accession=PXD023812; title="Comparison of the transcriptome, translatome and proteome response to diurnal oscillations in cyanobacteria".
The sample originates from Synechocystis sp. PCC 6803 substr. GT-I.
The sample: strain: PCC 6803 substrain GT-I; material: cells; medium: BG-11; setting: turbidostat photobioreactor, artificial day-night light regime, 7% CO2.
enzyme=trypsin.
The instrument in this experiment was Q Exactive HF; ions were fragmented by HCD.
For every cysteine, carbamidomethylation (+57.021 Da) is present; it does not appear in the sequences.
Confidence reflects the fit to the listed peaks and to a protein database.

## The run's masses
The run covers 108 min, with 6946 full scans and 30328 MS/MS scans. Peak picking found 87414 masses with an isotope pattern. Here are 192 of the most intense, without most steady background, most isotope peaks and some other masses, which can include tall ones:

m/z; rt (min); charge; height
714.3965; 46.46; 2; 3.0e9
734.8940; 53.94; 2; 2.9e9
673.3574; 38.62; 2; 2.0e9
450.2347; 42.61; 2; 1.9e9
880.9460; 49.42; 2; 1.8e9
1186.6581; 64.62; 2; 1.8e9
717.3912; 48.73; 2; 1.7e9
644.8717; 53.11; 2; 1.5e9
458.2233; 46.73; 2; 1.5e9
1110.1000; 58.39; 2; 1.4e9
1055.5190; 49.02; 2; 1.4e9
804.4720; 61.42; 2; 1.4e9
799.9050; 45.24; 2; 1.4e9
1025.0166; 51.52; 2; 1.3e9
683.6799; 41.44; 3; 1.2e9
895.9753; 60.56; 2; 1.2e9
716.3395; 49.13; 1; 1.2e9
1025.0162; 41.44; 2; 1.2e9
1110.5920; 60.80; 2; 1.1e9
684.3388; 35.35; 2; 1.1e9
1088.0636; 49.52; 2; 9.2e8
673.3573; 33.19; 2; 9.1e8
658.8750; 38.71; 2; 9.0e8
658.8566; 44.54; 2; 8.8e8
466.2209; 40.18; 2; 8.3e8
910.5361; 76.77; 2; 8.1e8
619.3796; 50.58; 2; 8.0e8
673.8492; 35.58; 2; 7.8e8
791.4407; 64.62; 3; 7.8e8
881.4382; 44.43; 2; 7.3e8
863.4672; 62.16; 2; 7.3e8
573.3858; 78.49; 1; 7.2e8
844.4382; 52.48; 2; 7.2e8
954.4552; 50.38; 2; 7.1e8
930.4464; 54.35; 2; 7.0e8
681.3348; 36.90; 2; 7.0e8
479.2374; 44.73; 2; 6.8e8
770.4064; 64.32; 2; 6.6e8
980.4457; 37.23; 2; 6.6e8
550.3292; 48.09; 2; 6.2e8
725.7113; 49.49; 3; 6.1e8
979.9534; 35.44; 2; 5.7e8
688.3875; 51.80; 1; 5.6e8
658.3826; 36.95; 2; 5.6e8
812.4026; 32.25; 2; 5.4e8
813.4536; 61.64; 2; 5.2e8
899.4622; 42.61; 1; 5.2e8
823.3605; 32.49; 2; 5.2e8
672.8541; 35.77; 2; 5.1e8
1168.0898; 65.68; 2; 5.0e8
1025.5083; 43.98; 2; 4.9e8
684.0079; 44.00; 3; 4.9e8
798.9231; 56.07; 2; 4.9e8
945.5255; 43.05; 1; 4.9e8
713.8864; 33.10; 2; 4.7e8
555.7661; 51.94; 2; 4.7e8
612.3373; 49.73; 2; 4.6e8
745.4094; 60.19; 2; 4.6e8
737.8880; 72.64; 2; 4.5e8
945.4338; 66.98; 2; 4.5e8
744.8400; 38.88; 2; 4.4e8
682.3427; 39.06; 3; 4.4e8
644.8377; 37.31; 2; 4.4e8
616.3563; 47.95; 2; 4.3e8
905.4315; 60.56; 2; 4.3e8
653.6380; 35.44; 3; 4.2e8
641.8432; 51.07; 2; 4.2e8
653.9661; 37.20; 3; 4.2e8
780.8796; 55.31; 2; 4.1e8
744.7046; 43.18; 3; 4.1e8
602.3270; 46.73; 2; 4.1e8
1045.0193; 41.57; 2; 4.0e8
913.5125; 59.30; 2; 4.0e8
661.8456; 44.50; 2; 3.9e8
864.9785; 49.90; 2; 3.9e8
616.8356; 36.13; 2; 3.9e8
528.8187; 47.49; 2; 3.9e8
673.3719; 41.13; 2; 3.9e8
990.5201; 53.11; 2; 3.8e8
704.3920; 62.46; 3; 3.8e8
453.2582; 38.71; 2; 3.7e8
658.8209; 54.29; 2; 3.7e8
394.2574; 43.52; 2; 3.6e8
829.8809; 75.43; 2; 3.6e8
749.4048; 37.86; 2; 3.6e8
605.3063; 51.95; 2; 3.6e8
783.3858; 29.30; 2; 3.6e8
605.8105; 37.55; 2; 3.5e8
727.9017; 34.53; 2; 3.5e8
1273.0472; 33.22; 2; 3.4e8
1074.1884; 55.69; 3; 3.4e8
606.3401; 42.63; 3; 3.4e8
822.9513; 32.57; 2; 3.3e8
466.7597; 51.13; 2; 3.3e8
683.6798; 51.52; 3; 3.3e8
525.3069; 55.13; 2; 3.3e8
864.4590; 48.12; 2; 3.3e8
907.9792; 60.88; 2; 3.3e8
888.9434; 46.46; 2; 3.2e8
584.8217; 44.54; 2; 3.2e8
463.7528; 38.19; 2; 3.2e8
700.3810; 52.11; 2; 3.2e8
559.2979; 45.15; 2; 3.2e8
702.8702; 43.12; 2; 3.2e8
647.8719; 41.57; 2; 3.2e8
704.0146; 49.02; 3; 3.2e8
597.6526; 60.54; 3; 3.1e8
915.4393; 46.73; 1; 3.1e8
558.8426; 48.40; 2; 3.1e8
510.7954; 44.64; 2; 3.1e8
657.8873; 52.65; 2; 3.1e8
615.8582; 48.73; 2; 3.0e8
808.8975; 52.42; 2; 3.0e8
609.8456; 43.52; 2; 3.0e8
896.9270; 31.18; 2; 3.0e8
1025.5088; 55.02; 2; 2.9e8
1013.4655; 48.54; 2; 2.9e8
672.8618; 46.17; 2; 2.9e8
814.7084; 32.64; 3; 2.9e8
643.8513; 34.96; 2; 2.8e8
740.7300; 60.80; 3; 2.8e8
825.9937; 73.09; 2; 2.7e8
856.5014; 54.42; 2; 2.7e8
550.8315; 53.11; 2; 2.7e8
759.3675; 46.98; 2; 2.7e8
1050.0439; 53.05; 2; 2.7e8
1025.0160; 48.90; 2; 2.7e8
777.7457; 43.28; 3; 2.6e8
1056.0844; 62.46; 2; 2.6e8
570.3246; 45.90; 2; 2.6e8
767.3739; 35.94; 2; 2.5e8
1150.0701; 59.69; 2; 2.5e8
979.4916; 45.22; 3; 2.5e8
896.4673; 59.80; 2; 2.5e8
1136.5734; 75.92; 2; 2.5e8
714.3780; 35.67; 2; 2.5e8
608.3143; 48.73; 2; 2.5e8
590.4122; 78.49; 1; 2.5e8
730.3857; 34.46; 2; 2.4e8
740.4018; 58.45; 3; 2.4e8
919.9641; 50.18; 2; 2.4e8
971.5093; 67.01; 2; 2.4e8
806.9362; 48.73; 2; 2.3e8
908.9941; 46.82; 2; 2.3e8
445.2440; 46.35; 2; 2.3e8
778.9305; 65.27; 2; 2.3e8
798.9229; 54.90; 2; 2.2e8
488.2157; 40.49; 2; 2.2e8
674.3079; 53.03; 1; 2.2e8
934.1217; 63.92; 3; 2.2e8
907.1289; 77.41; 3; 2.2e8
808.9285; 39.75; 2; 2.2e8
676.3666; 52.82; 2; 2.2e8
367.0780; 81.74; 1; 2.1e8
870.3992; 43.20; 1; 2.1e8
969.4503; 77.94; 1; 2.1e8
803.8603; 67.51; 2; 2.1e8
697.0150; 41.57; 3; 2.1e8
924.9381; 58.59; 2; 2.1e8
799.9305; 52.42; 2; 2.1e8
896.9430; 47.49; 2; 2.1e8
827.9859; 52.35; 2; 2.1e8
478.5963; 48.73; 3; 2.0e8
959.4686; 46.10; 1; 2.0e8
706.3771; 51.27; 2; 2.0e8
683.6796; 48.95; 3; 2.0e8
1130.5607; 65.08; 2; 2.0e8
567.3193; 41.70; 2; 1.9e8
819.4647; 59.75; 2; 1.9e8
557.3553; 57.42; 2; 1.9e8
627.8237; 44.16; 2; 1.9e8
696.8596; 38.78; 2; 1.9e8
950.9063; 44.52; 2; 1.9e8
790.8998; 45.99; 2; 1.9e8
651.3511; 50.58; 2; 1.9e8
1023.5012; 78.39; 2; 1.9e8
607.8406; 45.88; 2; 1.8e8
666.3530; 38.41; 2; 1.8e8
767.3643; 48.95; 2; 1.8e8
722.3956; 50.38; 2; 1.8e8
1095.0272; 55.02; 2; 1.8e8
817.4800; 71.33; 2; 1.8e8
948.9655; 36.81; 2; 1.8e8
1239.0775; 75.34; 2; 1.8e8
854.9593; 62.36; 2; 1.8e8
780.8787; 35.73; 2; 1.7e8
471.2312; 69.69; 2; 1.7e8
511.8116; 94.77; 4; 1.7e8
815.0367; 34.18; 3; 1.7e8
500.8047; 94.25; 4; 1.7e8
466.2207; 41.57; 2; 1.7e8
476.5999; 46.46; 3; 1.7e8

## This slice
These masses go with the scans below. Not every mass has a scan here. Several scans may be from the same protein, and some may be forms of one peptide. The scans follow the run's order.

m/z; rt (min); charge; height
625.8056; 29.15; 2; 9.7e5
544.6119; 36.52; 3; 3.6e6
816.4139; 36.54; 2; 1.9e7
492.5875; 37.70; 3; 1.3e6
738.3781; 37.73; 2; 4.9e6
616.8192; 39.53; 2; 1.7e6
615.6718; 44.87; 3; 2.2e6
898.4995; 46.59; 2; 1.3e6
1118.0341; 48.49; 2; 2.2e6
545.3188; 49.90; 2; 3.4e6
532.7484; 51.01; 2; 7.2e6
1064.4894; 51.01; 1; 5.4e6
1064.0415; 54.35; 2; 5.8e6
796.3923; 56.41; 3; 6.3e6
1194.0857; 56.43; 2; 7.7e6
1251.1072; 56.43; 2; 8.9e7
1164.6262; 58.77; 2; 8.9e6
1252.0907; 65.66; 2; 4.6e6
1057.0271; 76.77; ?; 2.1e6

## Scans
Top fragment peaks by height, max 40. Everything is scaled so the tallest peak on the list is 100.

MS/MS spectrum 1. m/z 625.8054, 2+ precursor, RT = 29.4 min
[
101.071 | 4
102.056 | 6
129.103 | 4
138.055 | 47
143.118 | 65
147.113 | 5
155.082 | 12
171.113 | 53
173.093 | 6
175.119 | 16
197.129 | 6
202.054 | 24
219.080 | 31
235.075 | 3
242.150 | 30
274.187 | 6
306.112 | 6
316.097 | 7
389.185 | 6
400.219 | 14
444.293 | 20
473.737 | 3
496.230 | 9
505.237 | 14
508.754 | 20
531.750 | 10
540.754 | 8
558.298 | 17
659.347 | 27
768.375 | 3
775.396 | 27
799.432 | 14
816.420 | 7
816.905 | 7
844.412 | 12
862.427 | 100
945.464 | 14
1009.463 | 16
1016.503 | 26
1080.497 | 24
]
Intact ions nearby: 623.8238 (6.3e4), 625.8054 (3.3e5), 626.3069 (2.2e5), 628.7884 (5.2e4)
Top hit: AVAM(+15.99)SS(+27.99)TDGLVR
Probability: 55%
Close rivals: AVAM(+15.99)SST(+27.99)DGLVR - 35%
These differ only in where the modification sits.
Protein: ATP synthase subunit beta (atpD, P26527)
Ion assignments (best match):
a2+: 143.118
b2+: 171.113
y1+: 175.119
int AM(+15.99): 219.080
int M(+15.99)S: 235.075
b3+: 242.150
y2+: 274.187
int AM(+15.99)S: 306.112
b4+: 389.185
y4+: 444.293
y9-H2O++: 496.230
y9++: 505.237
y10-CH4SO++: 508.754
y10-H2O++: 531.750
y10++: 540.754
y7+: 775.396
y8-H2O+: 844.412
y8+: 862.427
y9-CH4SO+: 945.464
y9+: 1009.463
y10-CH4SO+: 1016.503
y10+: 1080.497

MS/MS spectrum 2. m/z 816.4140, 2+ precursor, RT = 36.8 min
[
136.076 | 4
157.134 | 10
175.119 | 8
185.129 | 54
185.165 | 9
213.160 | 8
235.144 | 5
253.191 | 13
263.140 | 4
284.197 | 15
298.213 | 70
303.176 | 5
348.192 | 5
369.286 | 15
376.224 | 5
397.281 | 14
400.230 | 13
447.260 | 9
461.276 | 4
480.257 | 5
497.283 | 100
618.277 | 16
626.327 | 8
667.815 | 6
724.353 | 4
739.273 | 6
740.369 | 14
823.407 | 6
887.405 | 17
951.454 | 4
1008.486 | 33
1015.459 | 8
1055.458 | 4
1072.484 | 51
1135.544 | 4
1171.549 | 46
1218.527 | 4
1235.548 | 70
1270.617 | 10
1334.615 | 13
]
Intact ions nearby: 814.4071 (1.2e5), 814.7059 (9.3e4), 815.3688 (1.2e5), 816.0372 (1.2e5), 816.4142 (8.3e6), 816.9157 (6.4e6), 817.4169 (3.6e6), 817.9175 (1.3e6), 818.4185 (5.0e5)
Top hit: IALVYGQM(+15.99)NEPPGAR
Probability: 99%
Protein: ATP synthase subunit beta (atpD, P26527)
Ion assignments:
imm Y: 136.076
a2+: 157.134
y1+: 175.119
b2+: 185.129
int LV-CO: 185.165
int LV: 213.160
int VY-CO: 235.144
int VY: 263.140
int ALV: 284.197
b3+: 298.213
y3+: 303.176
a4+: 369.286
int LVY: 376.224
b4+: 397.281
y4+: 400.230
int ALVY: 447.260
y5-NH3+: 480.257
y5+: 497.283
y11++: 618.277
y6+: 626.327
y12++: 667.815
y13++: 724.353
y7+: 740.369
y8-CH4SO+: 823.407
y8+: 887.405
y10-CH4SO+: 1008.486
y9+: 1015.459
y10-NH3+: 1055.458
y10+: 1072.484
b10+: 1135.544
y11-CH4SO+: 1171.549
y11-NH3+: 1218.527
y11+: 1235.548
y12-CH4SO+: 1270.617
y12+: 1334.615

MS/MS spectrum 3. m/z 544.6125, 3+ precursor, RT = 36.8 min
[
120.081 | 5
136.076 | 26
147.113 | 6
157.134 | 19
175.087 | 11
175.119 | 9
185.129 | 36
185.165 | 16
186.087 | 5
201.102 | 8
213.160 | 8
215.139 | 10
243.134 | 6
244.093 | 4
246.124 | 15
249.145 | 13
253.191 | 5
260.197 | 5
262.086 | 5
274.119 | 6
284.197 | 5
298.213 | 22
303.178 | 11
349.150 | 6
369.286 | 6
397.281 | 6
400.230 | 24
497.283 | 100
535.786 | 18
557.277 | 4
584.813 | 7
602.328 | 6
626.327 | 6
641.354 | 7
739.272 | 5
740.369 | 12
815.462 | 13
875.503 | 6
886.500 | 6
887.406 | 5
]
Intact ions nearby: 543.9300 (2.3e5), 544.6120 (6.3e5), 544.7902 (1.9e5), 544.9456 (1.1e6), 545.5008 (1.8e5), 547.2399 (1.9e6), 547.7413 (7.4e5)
Same neutral mass as scan 2, at another charge and at about the same time. Shared peaks include scan 2's b4+, y1+, y3+, y4+, y5+, y6+, y7+ and y8+.
Top hit: IALVYGQM(+15.99)NEPPGAR
Probability: 99%
Protein: ATP synthase subunit beta (atpD, P26527)
Ion assignments:
imm Y: 136.076
a2+: 157.134
y1+: 175.119
b2+: 185.129
int LV-CO: 185.165
int GQ: 186.087
int LV: 213.160
int NE: 244.093
y5++: 249.145
int M(+15.99)N: 262.086
int ALV: 284.197
b3+: 298.213
y3+: 303.178
int YGQ: 349.150
a4+: 369.286
b4+: 397.281
y4+: 400.230
y5+: 497.283
y6+: 626.327
y7+: 740.369
y8+: 887.406

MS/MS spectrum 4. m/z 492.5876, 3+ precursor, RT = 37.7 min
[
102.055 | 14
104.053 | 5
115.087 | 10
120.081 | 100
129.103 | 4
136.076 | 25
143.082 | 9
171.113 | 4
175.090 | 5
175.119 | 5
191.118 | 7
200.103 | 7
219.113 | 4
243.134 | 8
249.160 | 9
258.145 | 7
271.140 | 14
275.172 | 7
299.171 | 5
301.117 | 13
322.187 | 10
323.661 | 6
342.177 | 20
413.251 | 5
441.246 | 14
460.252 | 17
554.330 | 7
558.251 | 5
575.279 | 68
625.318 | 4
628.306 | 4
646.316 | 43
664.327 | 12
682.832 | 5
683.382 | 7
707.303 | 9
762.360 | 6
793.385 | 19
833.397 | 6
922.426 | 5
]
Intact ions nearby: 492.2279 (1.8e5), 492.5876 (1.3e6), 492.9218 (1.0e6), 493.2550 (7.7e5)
Top hit: AAQAVLEFAN(+0.98)GQQK
Probability: 99%
Protein: Lipid-A-disaccharide synthase (lpxB, Q57310)
Ion assignments:
imm E: 102.055
a2+: 115.087
imm F: 120.081
y1-H2O+: 129.103
b2+: 143.082
int AV: 171.113
int FA-CO: 191.118
int AQ: 200.103
int FA: 219.113
int LE: 243.134
y2-NH3+: 258.145
b3+: 271.140
y2+: 275.172
int QAV: 299.171
int N(+0.98)GQ: 301.117
y6++: 323.661
b4+: 342.177
a5+: 413.251
b5+: 441.246
y4+: 460.252
b6+: 554.330
y5-NH3+: 558.251
y5+: 575.279
y6+: 646.316
y7+: 793.385
y8+: 922.426

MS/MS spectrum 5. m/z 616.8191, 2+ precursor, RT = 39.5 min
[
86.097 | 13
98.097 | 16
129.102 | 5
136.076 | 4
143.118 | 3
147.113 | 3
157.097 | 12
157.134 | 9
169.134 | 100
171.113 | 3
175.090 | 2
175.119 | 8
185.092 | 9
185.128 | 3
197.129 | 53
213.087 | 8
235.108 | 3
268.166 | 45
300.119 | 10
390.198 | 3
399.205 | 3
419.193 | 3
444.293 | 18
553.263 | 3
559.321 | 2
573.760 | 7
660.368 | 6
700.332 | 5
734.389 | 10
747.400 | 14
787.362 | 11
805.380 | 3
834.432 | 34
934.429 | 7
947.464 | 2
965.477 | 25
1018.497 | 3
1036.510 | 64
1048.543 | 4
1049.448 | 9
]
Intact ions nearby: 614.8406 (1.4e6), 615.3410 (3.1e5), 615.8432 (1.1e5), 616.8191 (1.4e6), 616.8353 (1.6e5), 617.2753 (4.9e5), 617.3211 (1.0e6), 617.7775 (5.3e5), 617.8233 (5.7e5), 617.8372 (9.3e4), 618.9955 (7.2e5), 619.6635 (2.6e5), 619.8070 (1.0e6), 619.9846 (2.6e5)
Top hit: (+26.02)-AVAMSSTDGLVR
Probability: 80%
Close rivals: anything else - 20%
Protein: ATP synthase subunit beta (atpD, P26527), if the peptide is right
Ion assignments:
imm L/I: 86.097
int VA-CO: 143.118
a2+: 169.134
int VA: 171.113
y1+: 175.119
b2+: 197.129
b3+: 268.166
b4+: 399.205
y4+: 444.293
y5+: 559.321
y6+: 660.368
y7+: 747.400
y8+: 834.432
y9-H2O+: 947.464
y9+: 965.477
y10-H2O+: 1018.497
y10+: 1036.510

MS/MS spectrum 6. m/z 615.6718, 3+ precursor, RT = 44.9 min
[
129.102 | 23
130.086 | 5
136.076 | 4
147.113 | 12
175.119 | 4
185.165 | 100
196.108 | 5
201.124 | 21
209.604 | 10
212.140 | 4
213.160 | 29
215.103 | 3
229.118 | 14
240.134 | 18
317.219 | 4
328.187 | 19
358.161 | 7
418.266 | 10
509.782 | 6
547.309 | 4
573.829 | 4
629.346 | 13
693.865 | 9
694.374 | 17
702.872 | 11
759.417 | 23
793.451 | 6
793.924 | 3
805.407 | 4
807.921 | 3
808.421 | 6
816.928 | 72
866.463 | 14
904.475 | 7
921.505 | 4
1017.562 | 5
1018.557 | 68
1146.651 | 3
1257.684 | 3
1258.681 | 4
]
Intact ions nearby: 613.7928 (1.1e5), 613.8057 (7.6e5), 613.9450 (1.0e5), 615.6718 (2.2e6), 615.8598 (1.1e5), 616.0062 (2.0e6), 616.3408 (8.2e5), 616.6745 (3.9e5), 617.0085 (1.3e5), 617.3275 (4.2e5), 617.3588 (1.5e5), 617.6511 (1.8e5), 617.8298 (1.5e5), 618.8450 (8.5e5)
Top hit: LVDLET(+27.99)KPQVFETGIK
Probability: 90%
Protein: ATP synthase subunit beta (atpD, P26527)
Ion assignments:
y1-H2O+: 129.102
y1-NH3+: 130.086
y1+: 147.113
a2+: 185.165
y4-NH3++: 201.124
b2+: 213.160
int VD: 215.103
int DL: 229.118
y3+: 317.219
b3+: 328.187
int DLE: 358.161
y4+: 418.266
y9++: 509.782
y5+: 547.309
y10++: 573.829
y11-H2O++: 629.346
y12-H2O++: 693.865
y6+: 694.374
y12++: 702.872
y13++: 759.417
y7+: 793.451
y14-H2O++: 807.921
y14-NH3++: 808.421
y14++: 816.928
y15++: 866.463
y8-NH3+: 904.475
y8+: 921.505
y9+: 1018.557
y10+: 1146.651
y11-H2O+: 1257.684
y11-H2O+ M+1: 1258.681

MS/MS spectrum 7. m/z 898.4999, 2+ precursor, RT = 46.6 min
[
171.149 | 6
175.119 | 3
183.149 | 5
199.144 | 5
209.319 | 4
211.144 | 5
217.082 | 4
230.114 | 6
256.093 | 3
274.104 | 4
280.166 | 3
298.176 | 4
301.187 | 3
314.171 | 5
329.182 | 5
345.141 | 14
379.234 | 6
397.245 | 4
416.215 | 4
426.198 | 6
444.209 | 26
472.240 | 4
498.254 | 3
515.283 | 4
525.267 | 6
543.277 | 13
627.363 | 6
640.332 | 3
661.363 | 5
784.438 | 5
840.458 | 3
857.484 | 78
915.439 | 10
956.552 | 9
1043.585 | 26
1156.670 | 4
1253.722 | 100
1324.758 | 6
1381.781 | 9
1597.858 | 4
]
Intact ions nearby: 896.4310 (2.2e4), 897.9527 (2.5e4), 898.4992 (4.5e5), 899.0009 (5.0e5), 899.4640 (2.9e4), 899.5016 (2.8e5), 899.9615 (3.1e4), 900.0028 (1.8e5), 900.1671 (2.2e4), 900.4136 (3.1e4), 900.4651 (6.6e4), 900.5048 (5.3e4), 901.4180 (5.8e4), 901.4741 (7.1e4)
Top hit: VVDTGAPISVPVGTGTLGR
Probability: 99%
Protein: ATP synthase subunit beta (atpD, P26527)
Ion assignments:
a2+: 171.149
y1+: 175.119
int PI-CO: 183.149
b2+: 199.144
int PI: 211.144
int DT: 217.082
int TGA: 230.114
int DTG-H2O: 256.093
int DTG: 274.104
int PIS-H2O: 280.166
int PIS: 298.176
b3+: 314.171
int GTLG: 329.182
int DTGA: 345.141
int PISV: 397.245
b5+: 472.240
a6+: 515.283
b6-H2O+: 525.267
b6+: 543.277
y13++: 627.363
b7+: 640.332
y7+: 661.363
y9+: 857.484
y10+: 956.552
y11+: 1043.585
y12+: 1156.670
y13+: 1253.722
y14+: 1324.758
y15+: 1381.781
y17+: 1597.858

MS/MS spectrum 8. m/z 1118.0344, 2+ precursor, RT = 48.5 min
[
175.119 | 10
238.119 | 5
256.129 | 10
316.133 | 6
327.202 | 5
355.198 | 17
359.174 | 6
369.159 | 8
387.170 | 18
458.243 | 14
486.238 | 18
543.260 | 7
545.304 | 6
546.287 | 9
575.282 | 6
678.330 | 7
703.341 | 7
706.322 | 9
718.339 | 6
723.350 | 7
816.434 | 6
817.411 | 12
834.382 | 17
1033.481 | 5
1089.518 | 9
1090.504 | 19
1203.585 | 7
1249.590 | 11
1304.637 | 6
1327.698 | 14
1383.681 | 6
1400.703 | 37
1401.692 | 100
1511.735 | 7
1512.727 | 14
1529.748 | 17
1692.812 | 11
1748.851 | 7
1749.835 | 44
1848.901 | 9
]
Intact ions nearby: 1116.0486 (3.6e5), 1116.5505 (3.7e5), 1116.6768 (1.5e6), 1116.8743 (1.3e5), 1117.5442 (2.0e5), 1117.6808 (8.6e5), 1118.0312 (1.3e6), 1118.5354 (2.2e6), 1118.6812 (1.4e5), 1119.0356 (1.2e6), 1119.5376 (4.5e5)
Top hit: MPSAVGYQPTLGTDVGDLQ(+0.98)ER
Probability: 90%
Protein: ATP synthase subunit beta (atpD, P26527)
Ion assignments:
y1+: 175.119
int PSA-H2O: 238.119
int PSA: 256.129
b3+: 316.133
int PSAV: 355.198
a4+: 359.174
b4-H2O+: 369.159
b4+: 387.170
a5+: 458.243
b5+: 486.238
b6+: 543.260
y4+: 546.287
int PSAVGY: 575.282
a7+: 678.330
b7+: 706.322
y6+: 718.339
y7+: 817.411
b8+: 834.382
y9+: 1033.481
y10+: 1090.504
y11+: 1203.585
y12+: 1304.637
y13-H2O+: 1383.681
y13+: 1401.692
y14-H2O+: 1511.735
y14-NH3+: 1512.727
y14+: 1529.748
y15+: 1692.812
y16+: 1749.835
y17+: 1848.901

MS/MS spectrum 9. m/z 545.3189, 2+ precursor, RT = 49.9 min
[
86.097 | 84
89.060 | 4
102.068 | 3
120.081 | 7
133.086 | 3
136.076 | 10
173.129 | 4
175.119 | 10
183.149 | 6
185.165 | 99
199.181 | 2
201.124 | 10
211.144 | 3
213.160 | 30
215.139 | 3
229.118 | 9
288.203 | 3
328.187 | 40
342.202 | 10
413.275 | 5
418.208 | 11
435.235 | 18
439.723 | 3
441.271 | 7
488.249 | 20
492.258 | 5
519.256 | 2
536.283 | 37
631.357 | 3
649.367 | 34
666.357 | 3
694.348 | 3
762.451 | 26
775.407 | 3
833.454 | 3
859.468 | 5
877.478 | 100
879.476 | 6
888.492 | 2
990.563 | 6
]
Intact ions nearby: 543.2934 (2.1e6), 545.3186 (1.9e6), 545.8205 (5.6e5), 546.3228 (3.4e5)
Top hit: VIDLLTPYR
Probability: 99%
Protein: ATP synthase subunit beta (atpD, P26527)
Ion assignments:
imm L/I: 86.097
imm Y: 136.076
y1+: 175.119
a2+: 185.165
int ID-CO: 201.124
b2+: 213.160
int LT: 215.139
int ID: 229.118
b3+: 328.187
int IDL: 342.202
a4+: 413.275
y3-NH3+: 418.208
y3+: 435.235
b4+: 441.271
y4-NH3+: 519.256
y4+: 536.283
y5-H2O+: 631.357
y5+: 649.367
y6+: 762.451
y7-H2O+: 859.468
y7+: 877.478
y8+: 990.563

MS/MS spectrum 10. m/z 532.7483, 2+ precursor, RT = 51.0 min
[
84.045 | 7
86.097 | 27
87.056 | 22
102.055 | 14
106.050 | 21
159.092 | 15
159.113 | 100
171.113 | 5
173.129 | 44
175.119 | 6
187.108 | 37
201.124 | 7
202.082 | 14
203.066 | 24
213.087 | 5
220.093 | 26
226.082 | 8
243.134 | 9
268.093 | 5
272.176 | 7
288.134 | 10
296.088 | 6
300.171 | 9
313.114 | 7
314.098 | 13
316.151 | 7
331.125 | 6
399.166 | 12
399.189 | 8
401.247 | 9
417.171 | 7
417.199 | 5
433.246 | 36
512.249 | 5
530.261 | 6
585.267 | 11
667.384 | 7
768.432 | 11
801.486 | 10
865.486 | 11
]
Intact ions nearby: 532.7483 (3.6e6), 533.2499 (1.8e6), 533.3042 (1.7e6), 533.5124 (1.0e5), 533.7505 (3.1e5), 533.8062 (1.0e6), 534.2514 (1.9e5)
Top hit: SVETWLENS
Probability: 99%
Protein: UPF0045 protein sll0230 (sll0230, P72699)
Ion assignments:
imm E-H2O: 84.045
imm L/I: 86.097
imm N: 87.056
imm E: 102.055
y1+: 106.050
imm W: 159.092
a2+: 159.113
b2+: 187.108
y2-H2O+: 202.082
y2-NH3+: 203.066
y2+: 220.093
int LE: 243.134
int WL-CO: 272.176
int TW: 288.134
int WL: 300.171
b3+: 316.151
y3-H2O+: 331.125
b4-H2O+: 399.189
b4+: 417.199
int ETWL: 530.261
b5-H2O+: 585.267

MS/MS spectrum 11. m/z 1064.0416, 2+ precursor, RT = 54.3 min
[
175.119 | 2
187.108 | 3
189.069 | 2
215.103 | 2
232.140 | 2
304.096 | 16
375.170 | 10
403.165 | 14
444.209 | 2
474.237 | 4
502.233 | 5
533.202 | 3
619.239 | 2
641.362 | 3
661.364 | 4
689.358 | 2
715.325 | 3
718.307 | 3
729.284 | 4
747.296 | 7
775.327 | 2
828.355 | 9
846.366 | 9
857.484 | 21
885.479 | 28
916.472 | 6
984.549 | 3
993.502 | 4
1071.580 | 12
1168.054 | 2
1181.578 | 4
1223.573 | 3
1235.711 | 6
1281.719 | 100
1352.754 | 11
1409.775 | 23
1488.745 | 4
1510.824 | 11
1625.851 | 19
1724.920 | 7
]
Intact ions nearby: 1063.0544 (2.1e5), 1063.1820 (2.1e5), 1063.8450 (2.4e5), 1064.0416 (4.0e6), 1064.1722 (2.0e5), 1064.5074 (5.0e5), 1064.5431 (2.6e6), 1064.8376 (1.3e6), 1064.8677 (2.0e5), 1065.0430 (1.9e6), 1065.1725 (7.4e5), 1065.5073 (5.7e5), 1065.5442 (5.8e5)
Top hit: GMDVVDTGAPISVPVGT(+27.99)GTLGR
Probability: 40%
Close rivals: GMDVVDTGAPISVPVGTGT(+27.99)LGR - 35%; anything else - 25%
These differ only in where the modification sits.
Protein: ATP synthase subunit beta (atpD, P26527), if the peptide is right
Ion assignments (best match):
y1+: 175.119
int SV: 187.108
b2+: 189.069
int DV: 215.103
y2+: 232.140
b3+: 304.096
a4+: 375.170
b4+: 403.165
a5+: 474.237
b5+: 502.233
y13++: 641.362
y7+: 689.358
b7+: 718.307
b8+: 775.327
b9-H2O+: 828.355
b9+: 846.366
y9+: 885.479
y10+: 984.549
y11+: 1071.580
y13+: 1281.719
y14+: 1352.754
y15+: 1409.775
y16+: 1510.824
y17+: 1625.851
y18+: 1724.920

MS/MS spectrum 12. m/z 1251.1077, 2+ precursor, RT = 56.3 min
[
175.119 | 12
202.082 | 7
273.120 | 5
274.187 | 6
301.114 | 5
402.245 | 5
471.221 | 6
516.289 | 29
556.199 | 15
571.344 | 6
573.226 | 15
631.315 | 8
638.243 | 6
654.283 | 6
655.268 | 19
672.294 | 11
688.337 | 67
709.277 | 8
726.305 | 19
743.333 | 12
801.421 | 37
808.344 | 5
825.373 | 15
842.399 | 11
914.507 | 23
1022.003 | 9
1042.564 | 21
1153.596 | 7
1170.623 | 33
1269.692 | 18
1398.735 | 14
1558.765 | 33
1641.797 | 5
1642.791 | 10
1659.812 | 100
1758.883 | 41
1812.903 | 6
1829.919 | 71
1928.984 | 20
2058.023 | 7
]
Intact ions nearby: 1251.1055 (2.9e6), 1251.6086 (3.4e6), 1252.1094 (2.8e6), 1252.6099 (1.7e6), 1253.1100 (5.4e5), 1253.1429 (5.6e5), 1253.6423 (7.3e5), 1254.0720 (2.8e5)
Top hit: NSAGNEVAVTCEVQQLLGDNQVR
Probability: 99%
Protein: ATP synthase subunit beta (atpD, P26527)
Ion assignments:
y1+: 175.119
b2+: 202.082
b3+: 273.120
y2+: 274.187
int GNE: 301.114
y3+: 402.245
y4+: 516.289
b6-NH3+: 556.199
b6+: 573.226
y5+: 631.315
b7-H2O+: 654.283
b7-NH3+: 655.268
b7+: 672.294
y6+: 688.337
b8-NH3+: 726.305
b8+: 743.333
y7+: 801.421
b9-NH3+: 825.373
b9+: 842.399
y8+: 914.507
y9+: 1042.564
y10-NH3+: 1153.596
y10+: 1170.623
y11+: 1269.692
y12+: 1398.735
y13+: 1558.765
y14-H2O+: 1641.797
y14-NH3+: 1642.791
y14+: 1659.812
y15+: 1758.883
y16-NH3+: 1812.903
y16+: 1829.919
y17+: 1928.984
y18+: 2058.023

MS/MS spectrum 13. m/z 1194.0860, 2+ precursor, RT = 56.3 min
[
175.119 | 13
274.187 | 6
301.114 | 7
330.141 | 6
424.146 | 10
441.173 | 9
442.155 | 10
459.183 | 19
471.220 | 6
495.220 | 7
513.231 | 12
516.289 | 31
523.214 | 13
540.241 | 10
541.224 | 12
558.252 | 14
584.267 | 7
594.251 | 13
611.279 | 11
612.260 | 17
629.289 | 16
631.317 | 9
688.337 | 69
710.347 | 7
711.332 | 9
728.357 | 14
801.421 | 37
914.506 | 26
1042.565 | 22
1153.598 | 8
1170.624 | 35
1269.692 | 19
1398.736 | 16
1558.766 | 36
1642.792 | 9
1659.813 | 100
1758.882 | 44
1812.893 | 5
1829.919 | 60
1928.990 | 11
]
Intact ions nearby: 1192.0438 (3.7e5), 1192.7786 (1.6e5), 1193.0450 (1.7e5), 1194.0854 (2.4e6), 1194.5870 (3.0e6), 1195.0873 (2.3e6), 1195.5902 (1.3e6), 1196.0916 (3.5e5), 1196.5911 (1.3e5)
Relative to scan 12, this peptide measures about 114.04 Da lighter. The two peak together, so the shorter may have broken off the longer in the ion source. Recurring here: that scan's y10+, y11+, y12+, y13+, y14+, y15+, y16+ and y17+. Shifted by that mass: that scan's b6+ to 459.183 (b5+ here), b7+ to 558.252 (b6+ here), b8+ to 629.289 (b7+ here), b9+ to 728.357 (b8+ here).
Top hit: SAGNEVAVTCEVQQLLGDNQVR
Probability: 99%
Protein: ATP synthase subunit beta (atpD, P26527)
Ion assignments:
y1+: 175.119
y2+: 274.187
int GNE: 301.114
b4+: 330.141
b5-H2O+: 441.173
b5-NH3+: 442.155
b5+: 459.183
y4+: 516.289
b6-H2O+: 540.241
b6-NH3+: 541.224
b6+: 558.252
b7-H2O+: 611.279
b7-NH3+: 612.260
b7+: 629.289
y5+: 631.317
y6+: 688.337
b8-H2O+: 710.347
b8-NH3+: 711.332
b8+: 728.357
y7+: 801.421
y8+: 914.506
y9+: 1042.565
y10-NH3+: 1153.598
y10+: 1170.624
y11+: 1269.692
y12+: 1398.736
y13+: 1558.766
y14-NH3+: 1642.792
y14+: 1659.813
y15+: 1758.882
y16-NH3+: 1812.893
y16+: 1829.919
y17+: 1928.990

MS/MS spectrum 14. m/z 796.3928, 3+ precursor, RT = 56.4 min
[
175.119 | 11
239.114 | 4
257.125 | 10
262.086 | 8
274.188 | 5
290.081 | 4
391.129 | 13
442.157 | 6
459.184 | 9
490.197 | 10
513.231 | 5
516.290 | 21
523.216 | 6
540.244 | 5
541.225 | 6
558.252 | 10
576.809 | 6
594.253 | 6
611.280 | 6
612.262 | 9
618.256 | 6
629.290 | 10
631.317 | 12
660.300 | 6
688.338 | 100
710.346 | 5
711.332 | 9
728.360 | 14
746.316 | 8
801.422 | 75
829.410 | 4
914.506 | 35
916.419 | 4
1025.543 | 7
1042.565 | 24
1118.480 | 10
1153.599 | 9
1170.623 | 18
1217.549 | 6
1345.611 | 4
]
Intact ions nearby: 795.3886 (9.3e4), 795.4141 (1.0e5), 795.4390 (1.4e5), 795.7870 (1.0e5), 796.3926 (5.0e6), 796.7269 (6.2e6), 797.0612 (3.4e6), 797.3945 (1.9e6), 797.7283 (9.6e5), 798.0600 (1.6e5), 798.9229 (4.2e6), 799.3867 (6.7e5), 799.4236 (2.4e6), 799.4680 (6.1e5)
Same neutral mass as scan 13, in a different charge state and at about the same time. Shared peaks include that scan's y2+, y4+, y5+, y6+, y7+, y8+, y9+ and y10+.
Top hit: SAGNEVAVTCEVQQLLGDNQVR
Probability: 99%
Protein: ATP synthase subunit beta (atpD, P26527)
Ion assignments:
y1+: 175.119
int QQ: 257.125
int TC: 262.086
y2+: 274.188
int CE: 290.081
int TCE: 391.129
b5-NH3+: 442.157
b5+: 459.184
int VTCE: 490.197
y4+: 516.290
b6-H2O+: 540.244
b6-NH3+: 541.225
b6+: 558.252
y10-H2O++: 576.809
b7-H2O+: 611.280
b7-NH3+: 612.262
b7+: 629.290
y5+: 631.317
y6+: 688.338
b8-H2O+: 710.346
b8-NH3+: 711.332
b8+: 728.360
y7+: 801.422
b9+: 829.410
y8+: 914.506
y9-NH3+: 1025.543
y9+: 1042.565
b11+: 1118.480
y10-NH3+: 1153.599
y10+: 1170.623
b12+: 1217.549
b13+: 1345.611

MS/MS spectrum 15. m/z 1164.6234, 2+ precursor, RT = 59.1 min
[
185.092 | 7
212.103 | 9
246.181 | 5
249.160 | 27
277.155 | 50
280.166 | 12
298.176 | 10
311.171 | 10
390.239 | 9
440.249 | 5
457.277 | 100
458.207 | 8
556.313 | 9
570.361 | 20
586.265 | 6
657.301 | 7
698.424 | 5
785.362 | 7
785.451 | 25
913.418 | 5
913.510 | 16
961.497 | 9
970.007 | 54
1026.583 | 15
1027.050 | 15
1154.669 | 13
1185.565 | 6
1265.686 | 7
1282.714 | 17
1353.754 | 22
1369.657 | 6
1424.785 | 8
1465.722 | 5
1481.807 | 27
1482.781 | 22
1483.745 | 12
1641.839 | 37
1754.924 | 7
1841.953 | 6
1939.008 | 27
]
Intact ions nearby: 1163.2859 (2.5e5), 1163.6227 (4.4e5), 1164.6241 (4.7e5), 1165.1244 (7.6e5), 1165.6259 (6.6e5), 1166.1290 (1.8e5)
Top hit: YLLPSICGAAQQLQSQLPNVK
Probability: 99%
Protein: Lipid-A-disaccharide synthase (lpxB, Q57310)
Ion assignments:
int PS: 185.092
int PN: 212.103
y2+: 246.181
a2+: 249.160
b2+: 277.155
int LPS-H2O: 280.166
int LPS: 298.176
int PNV: 311.171
b3+: 390.239
y4-NH3+: 440.249
y4+: 457.277
int PSIC: 458.207
b5-H2O+: 556.313
y5+: 570.361
int PSICGA: 586.265
y6+: 698.424
y7+: 785.451
y8+: 913.510
y18-NH3++: 961.497
y18++: 970.007
y11-NH3+: 1265.686
y11+: 1282.714
y12+: 1353.754
y13+: 1424.785
y14+: 1481.807
y15+: 1641.839
y16+: 1754.924
y17+: 1841.953
y18+: 1939.008

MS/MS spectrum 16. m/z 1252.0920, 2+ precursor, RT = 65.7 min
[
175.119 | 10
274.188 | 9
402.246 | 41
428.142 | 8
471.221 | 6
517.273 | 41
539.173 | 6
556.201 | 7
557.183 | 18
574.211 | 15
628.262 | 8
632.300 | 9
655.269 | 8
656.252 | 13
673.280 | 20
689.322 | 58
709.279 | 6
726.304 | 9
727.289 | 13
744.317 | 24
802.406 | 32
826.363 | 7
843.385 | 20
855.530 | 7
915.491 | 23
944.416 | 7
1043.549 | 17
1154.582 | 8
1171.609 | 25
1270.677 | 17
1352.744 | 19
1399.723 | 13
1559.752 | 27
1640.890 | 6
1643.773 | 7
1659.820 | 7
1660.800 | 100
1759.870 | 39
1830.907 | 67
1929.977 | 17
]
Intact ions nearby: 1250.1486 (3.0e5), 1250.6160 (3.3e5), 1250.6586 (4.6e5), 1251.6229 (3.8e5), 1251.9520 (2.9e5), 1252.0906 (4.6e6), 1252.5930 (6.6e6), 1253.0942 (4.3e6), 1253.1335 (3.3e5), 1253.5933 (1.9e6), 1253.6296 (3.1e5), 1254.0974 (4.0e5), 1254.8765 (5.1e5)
Compared with scan 12, this peptide measures about 1.97 Da heavier. The peaks in common include scan 12's y1+, y2+ and y3+.
Top hit: NSAGN(+0.98)EVAVTCEVQQLLGDN(+0.98)QVR
Probability: 65%
Close rivals: N(+0.98)SAGNEVAVTCEVQQLLGDN(+0.98)QVR - 20%
These differ only in where the modification sits.
Protein: ATP synthase subunit beta (atpD, P26527)
Ion assignments (best match):
y1+: 175.119
y2+: 274.188
y3+: 402.246
b5-NH3+: 428.142
y4+: 517.273
b6-H2O+: 556.201
b6-NH3+: 557.183
b6+: 574.211
y5+: 632.300
b7-H2O+: 655.269
b7-NH3+: 656.252
b7+: 673.280
y6+: 689.322
b8-H2O+: 726.304
b8-NH3+: 727.289
b8+: 744.317
y7+: 802.406
b9-NH3+: 826.363
b9+: 843.385
y8+: 915.491
y9+: 1043.549
y10-NH3+: 1154.582
y10+: 1171.609
y11+: 1270.677
y12+: 1399.723
y13+: 1559.752
y14-NH3+: 1643.773
y14+: 1660.800
y15+: 1759.870
y16+: 1830.907
y17+: 1929.977

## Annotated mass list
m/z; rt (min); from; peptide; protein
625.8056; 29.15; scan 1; AVAM(+15.99)SS(+27.99)TDGLVR (site uncertain); atpD
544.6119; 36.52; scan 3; IALVYGQM(+15.99)NEPPGAR; atpD
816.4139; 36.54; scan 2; IALVYGQM(+15.99)NEPPGAR; atpD
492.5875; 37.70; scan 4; AAQAVLEFAN(+0.98)GQQK; lpxB
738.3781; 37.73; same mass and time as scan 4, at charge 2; AAQAVLEFAN(+0.98)GQQK; lpxB
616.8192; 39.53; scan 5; (+26.02)-AVAMSSTDGLVR (uncertain); atpD, if the peptide is right
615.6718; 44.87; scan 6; LVDLET(+27.99)KPQVFETGIK; atpD
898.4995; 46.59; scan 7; VVDTGAPISVPVGTGTLGR; atpD
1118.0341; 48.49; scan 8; MPSAVGYQPTLGTDVGDLQ(+0.98)ER; atpD
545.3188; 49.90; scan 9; VIDLLTPYR; atpD
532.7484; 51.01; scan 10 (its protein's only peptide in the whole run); SVETWLENS; sll0230 (rests on one peptide)
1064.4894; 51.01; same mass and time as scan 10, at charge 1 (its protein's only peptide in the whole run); SVETWLENS; sll0230 (rests on one peptide)
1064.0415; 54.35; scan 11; GMDVVDTGAPISVPVGT(+27.99)GTLGR (only a guess); atpD, if the peptide is right
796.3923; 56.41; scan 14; SAGNEVAVTCEVQQLLGDNQVR; atpD
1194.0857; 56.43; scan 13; SAGNEVAVTCEVQQLLGDNQVR; atpD
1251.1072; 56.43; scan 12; NSAGNEVAVTCEVQQLLGDNQVR; atpD
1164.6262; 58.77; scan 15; YLLPSICGAAQQLQSQLPNVK; lpxB
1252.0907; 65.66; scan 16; NSAGN(+0.98)EVAVTCEVQQLLGDN(+0.98)QVR (site uncertain); atpD
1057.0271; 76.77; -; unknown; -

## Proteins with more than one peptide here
- Scans 1, 2, 3, 6, 7, 8, 9, 12, 13, 14 and 16: 8 peptides of ATP synthase subunit beta (atpD, P26527). These scans cover residues 43-77, 81-99, 129-153, 222-236 and 282-302 of its 483 residues. Scans 5 and 11 may belong here too.
- Scans 4 and 15: 2 peptides of Lipid-A-disaccharide synthase (lpxB, Q57310). These scans cover residues 210-230 and 378-391 of its 394 residues.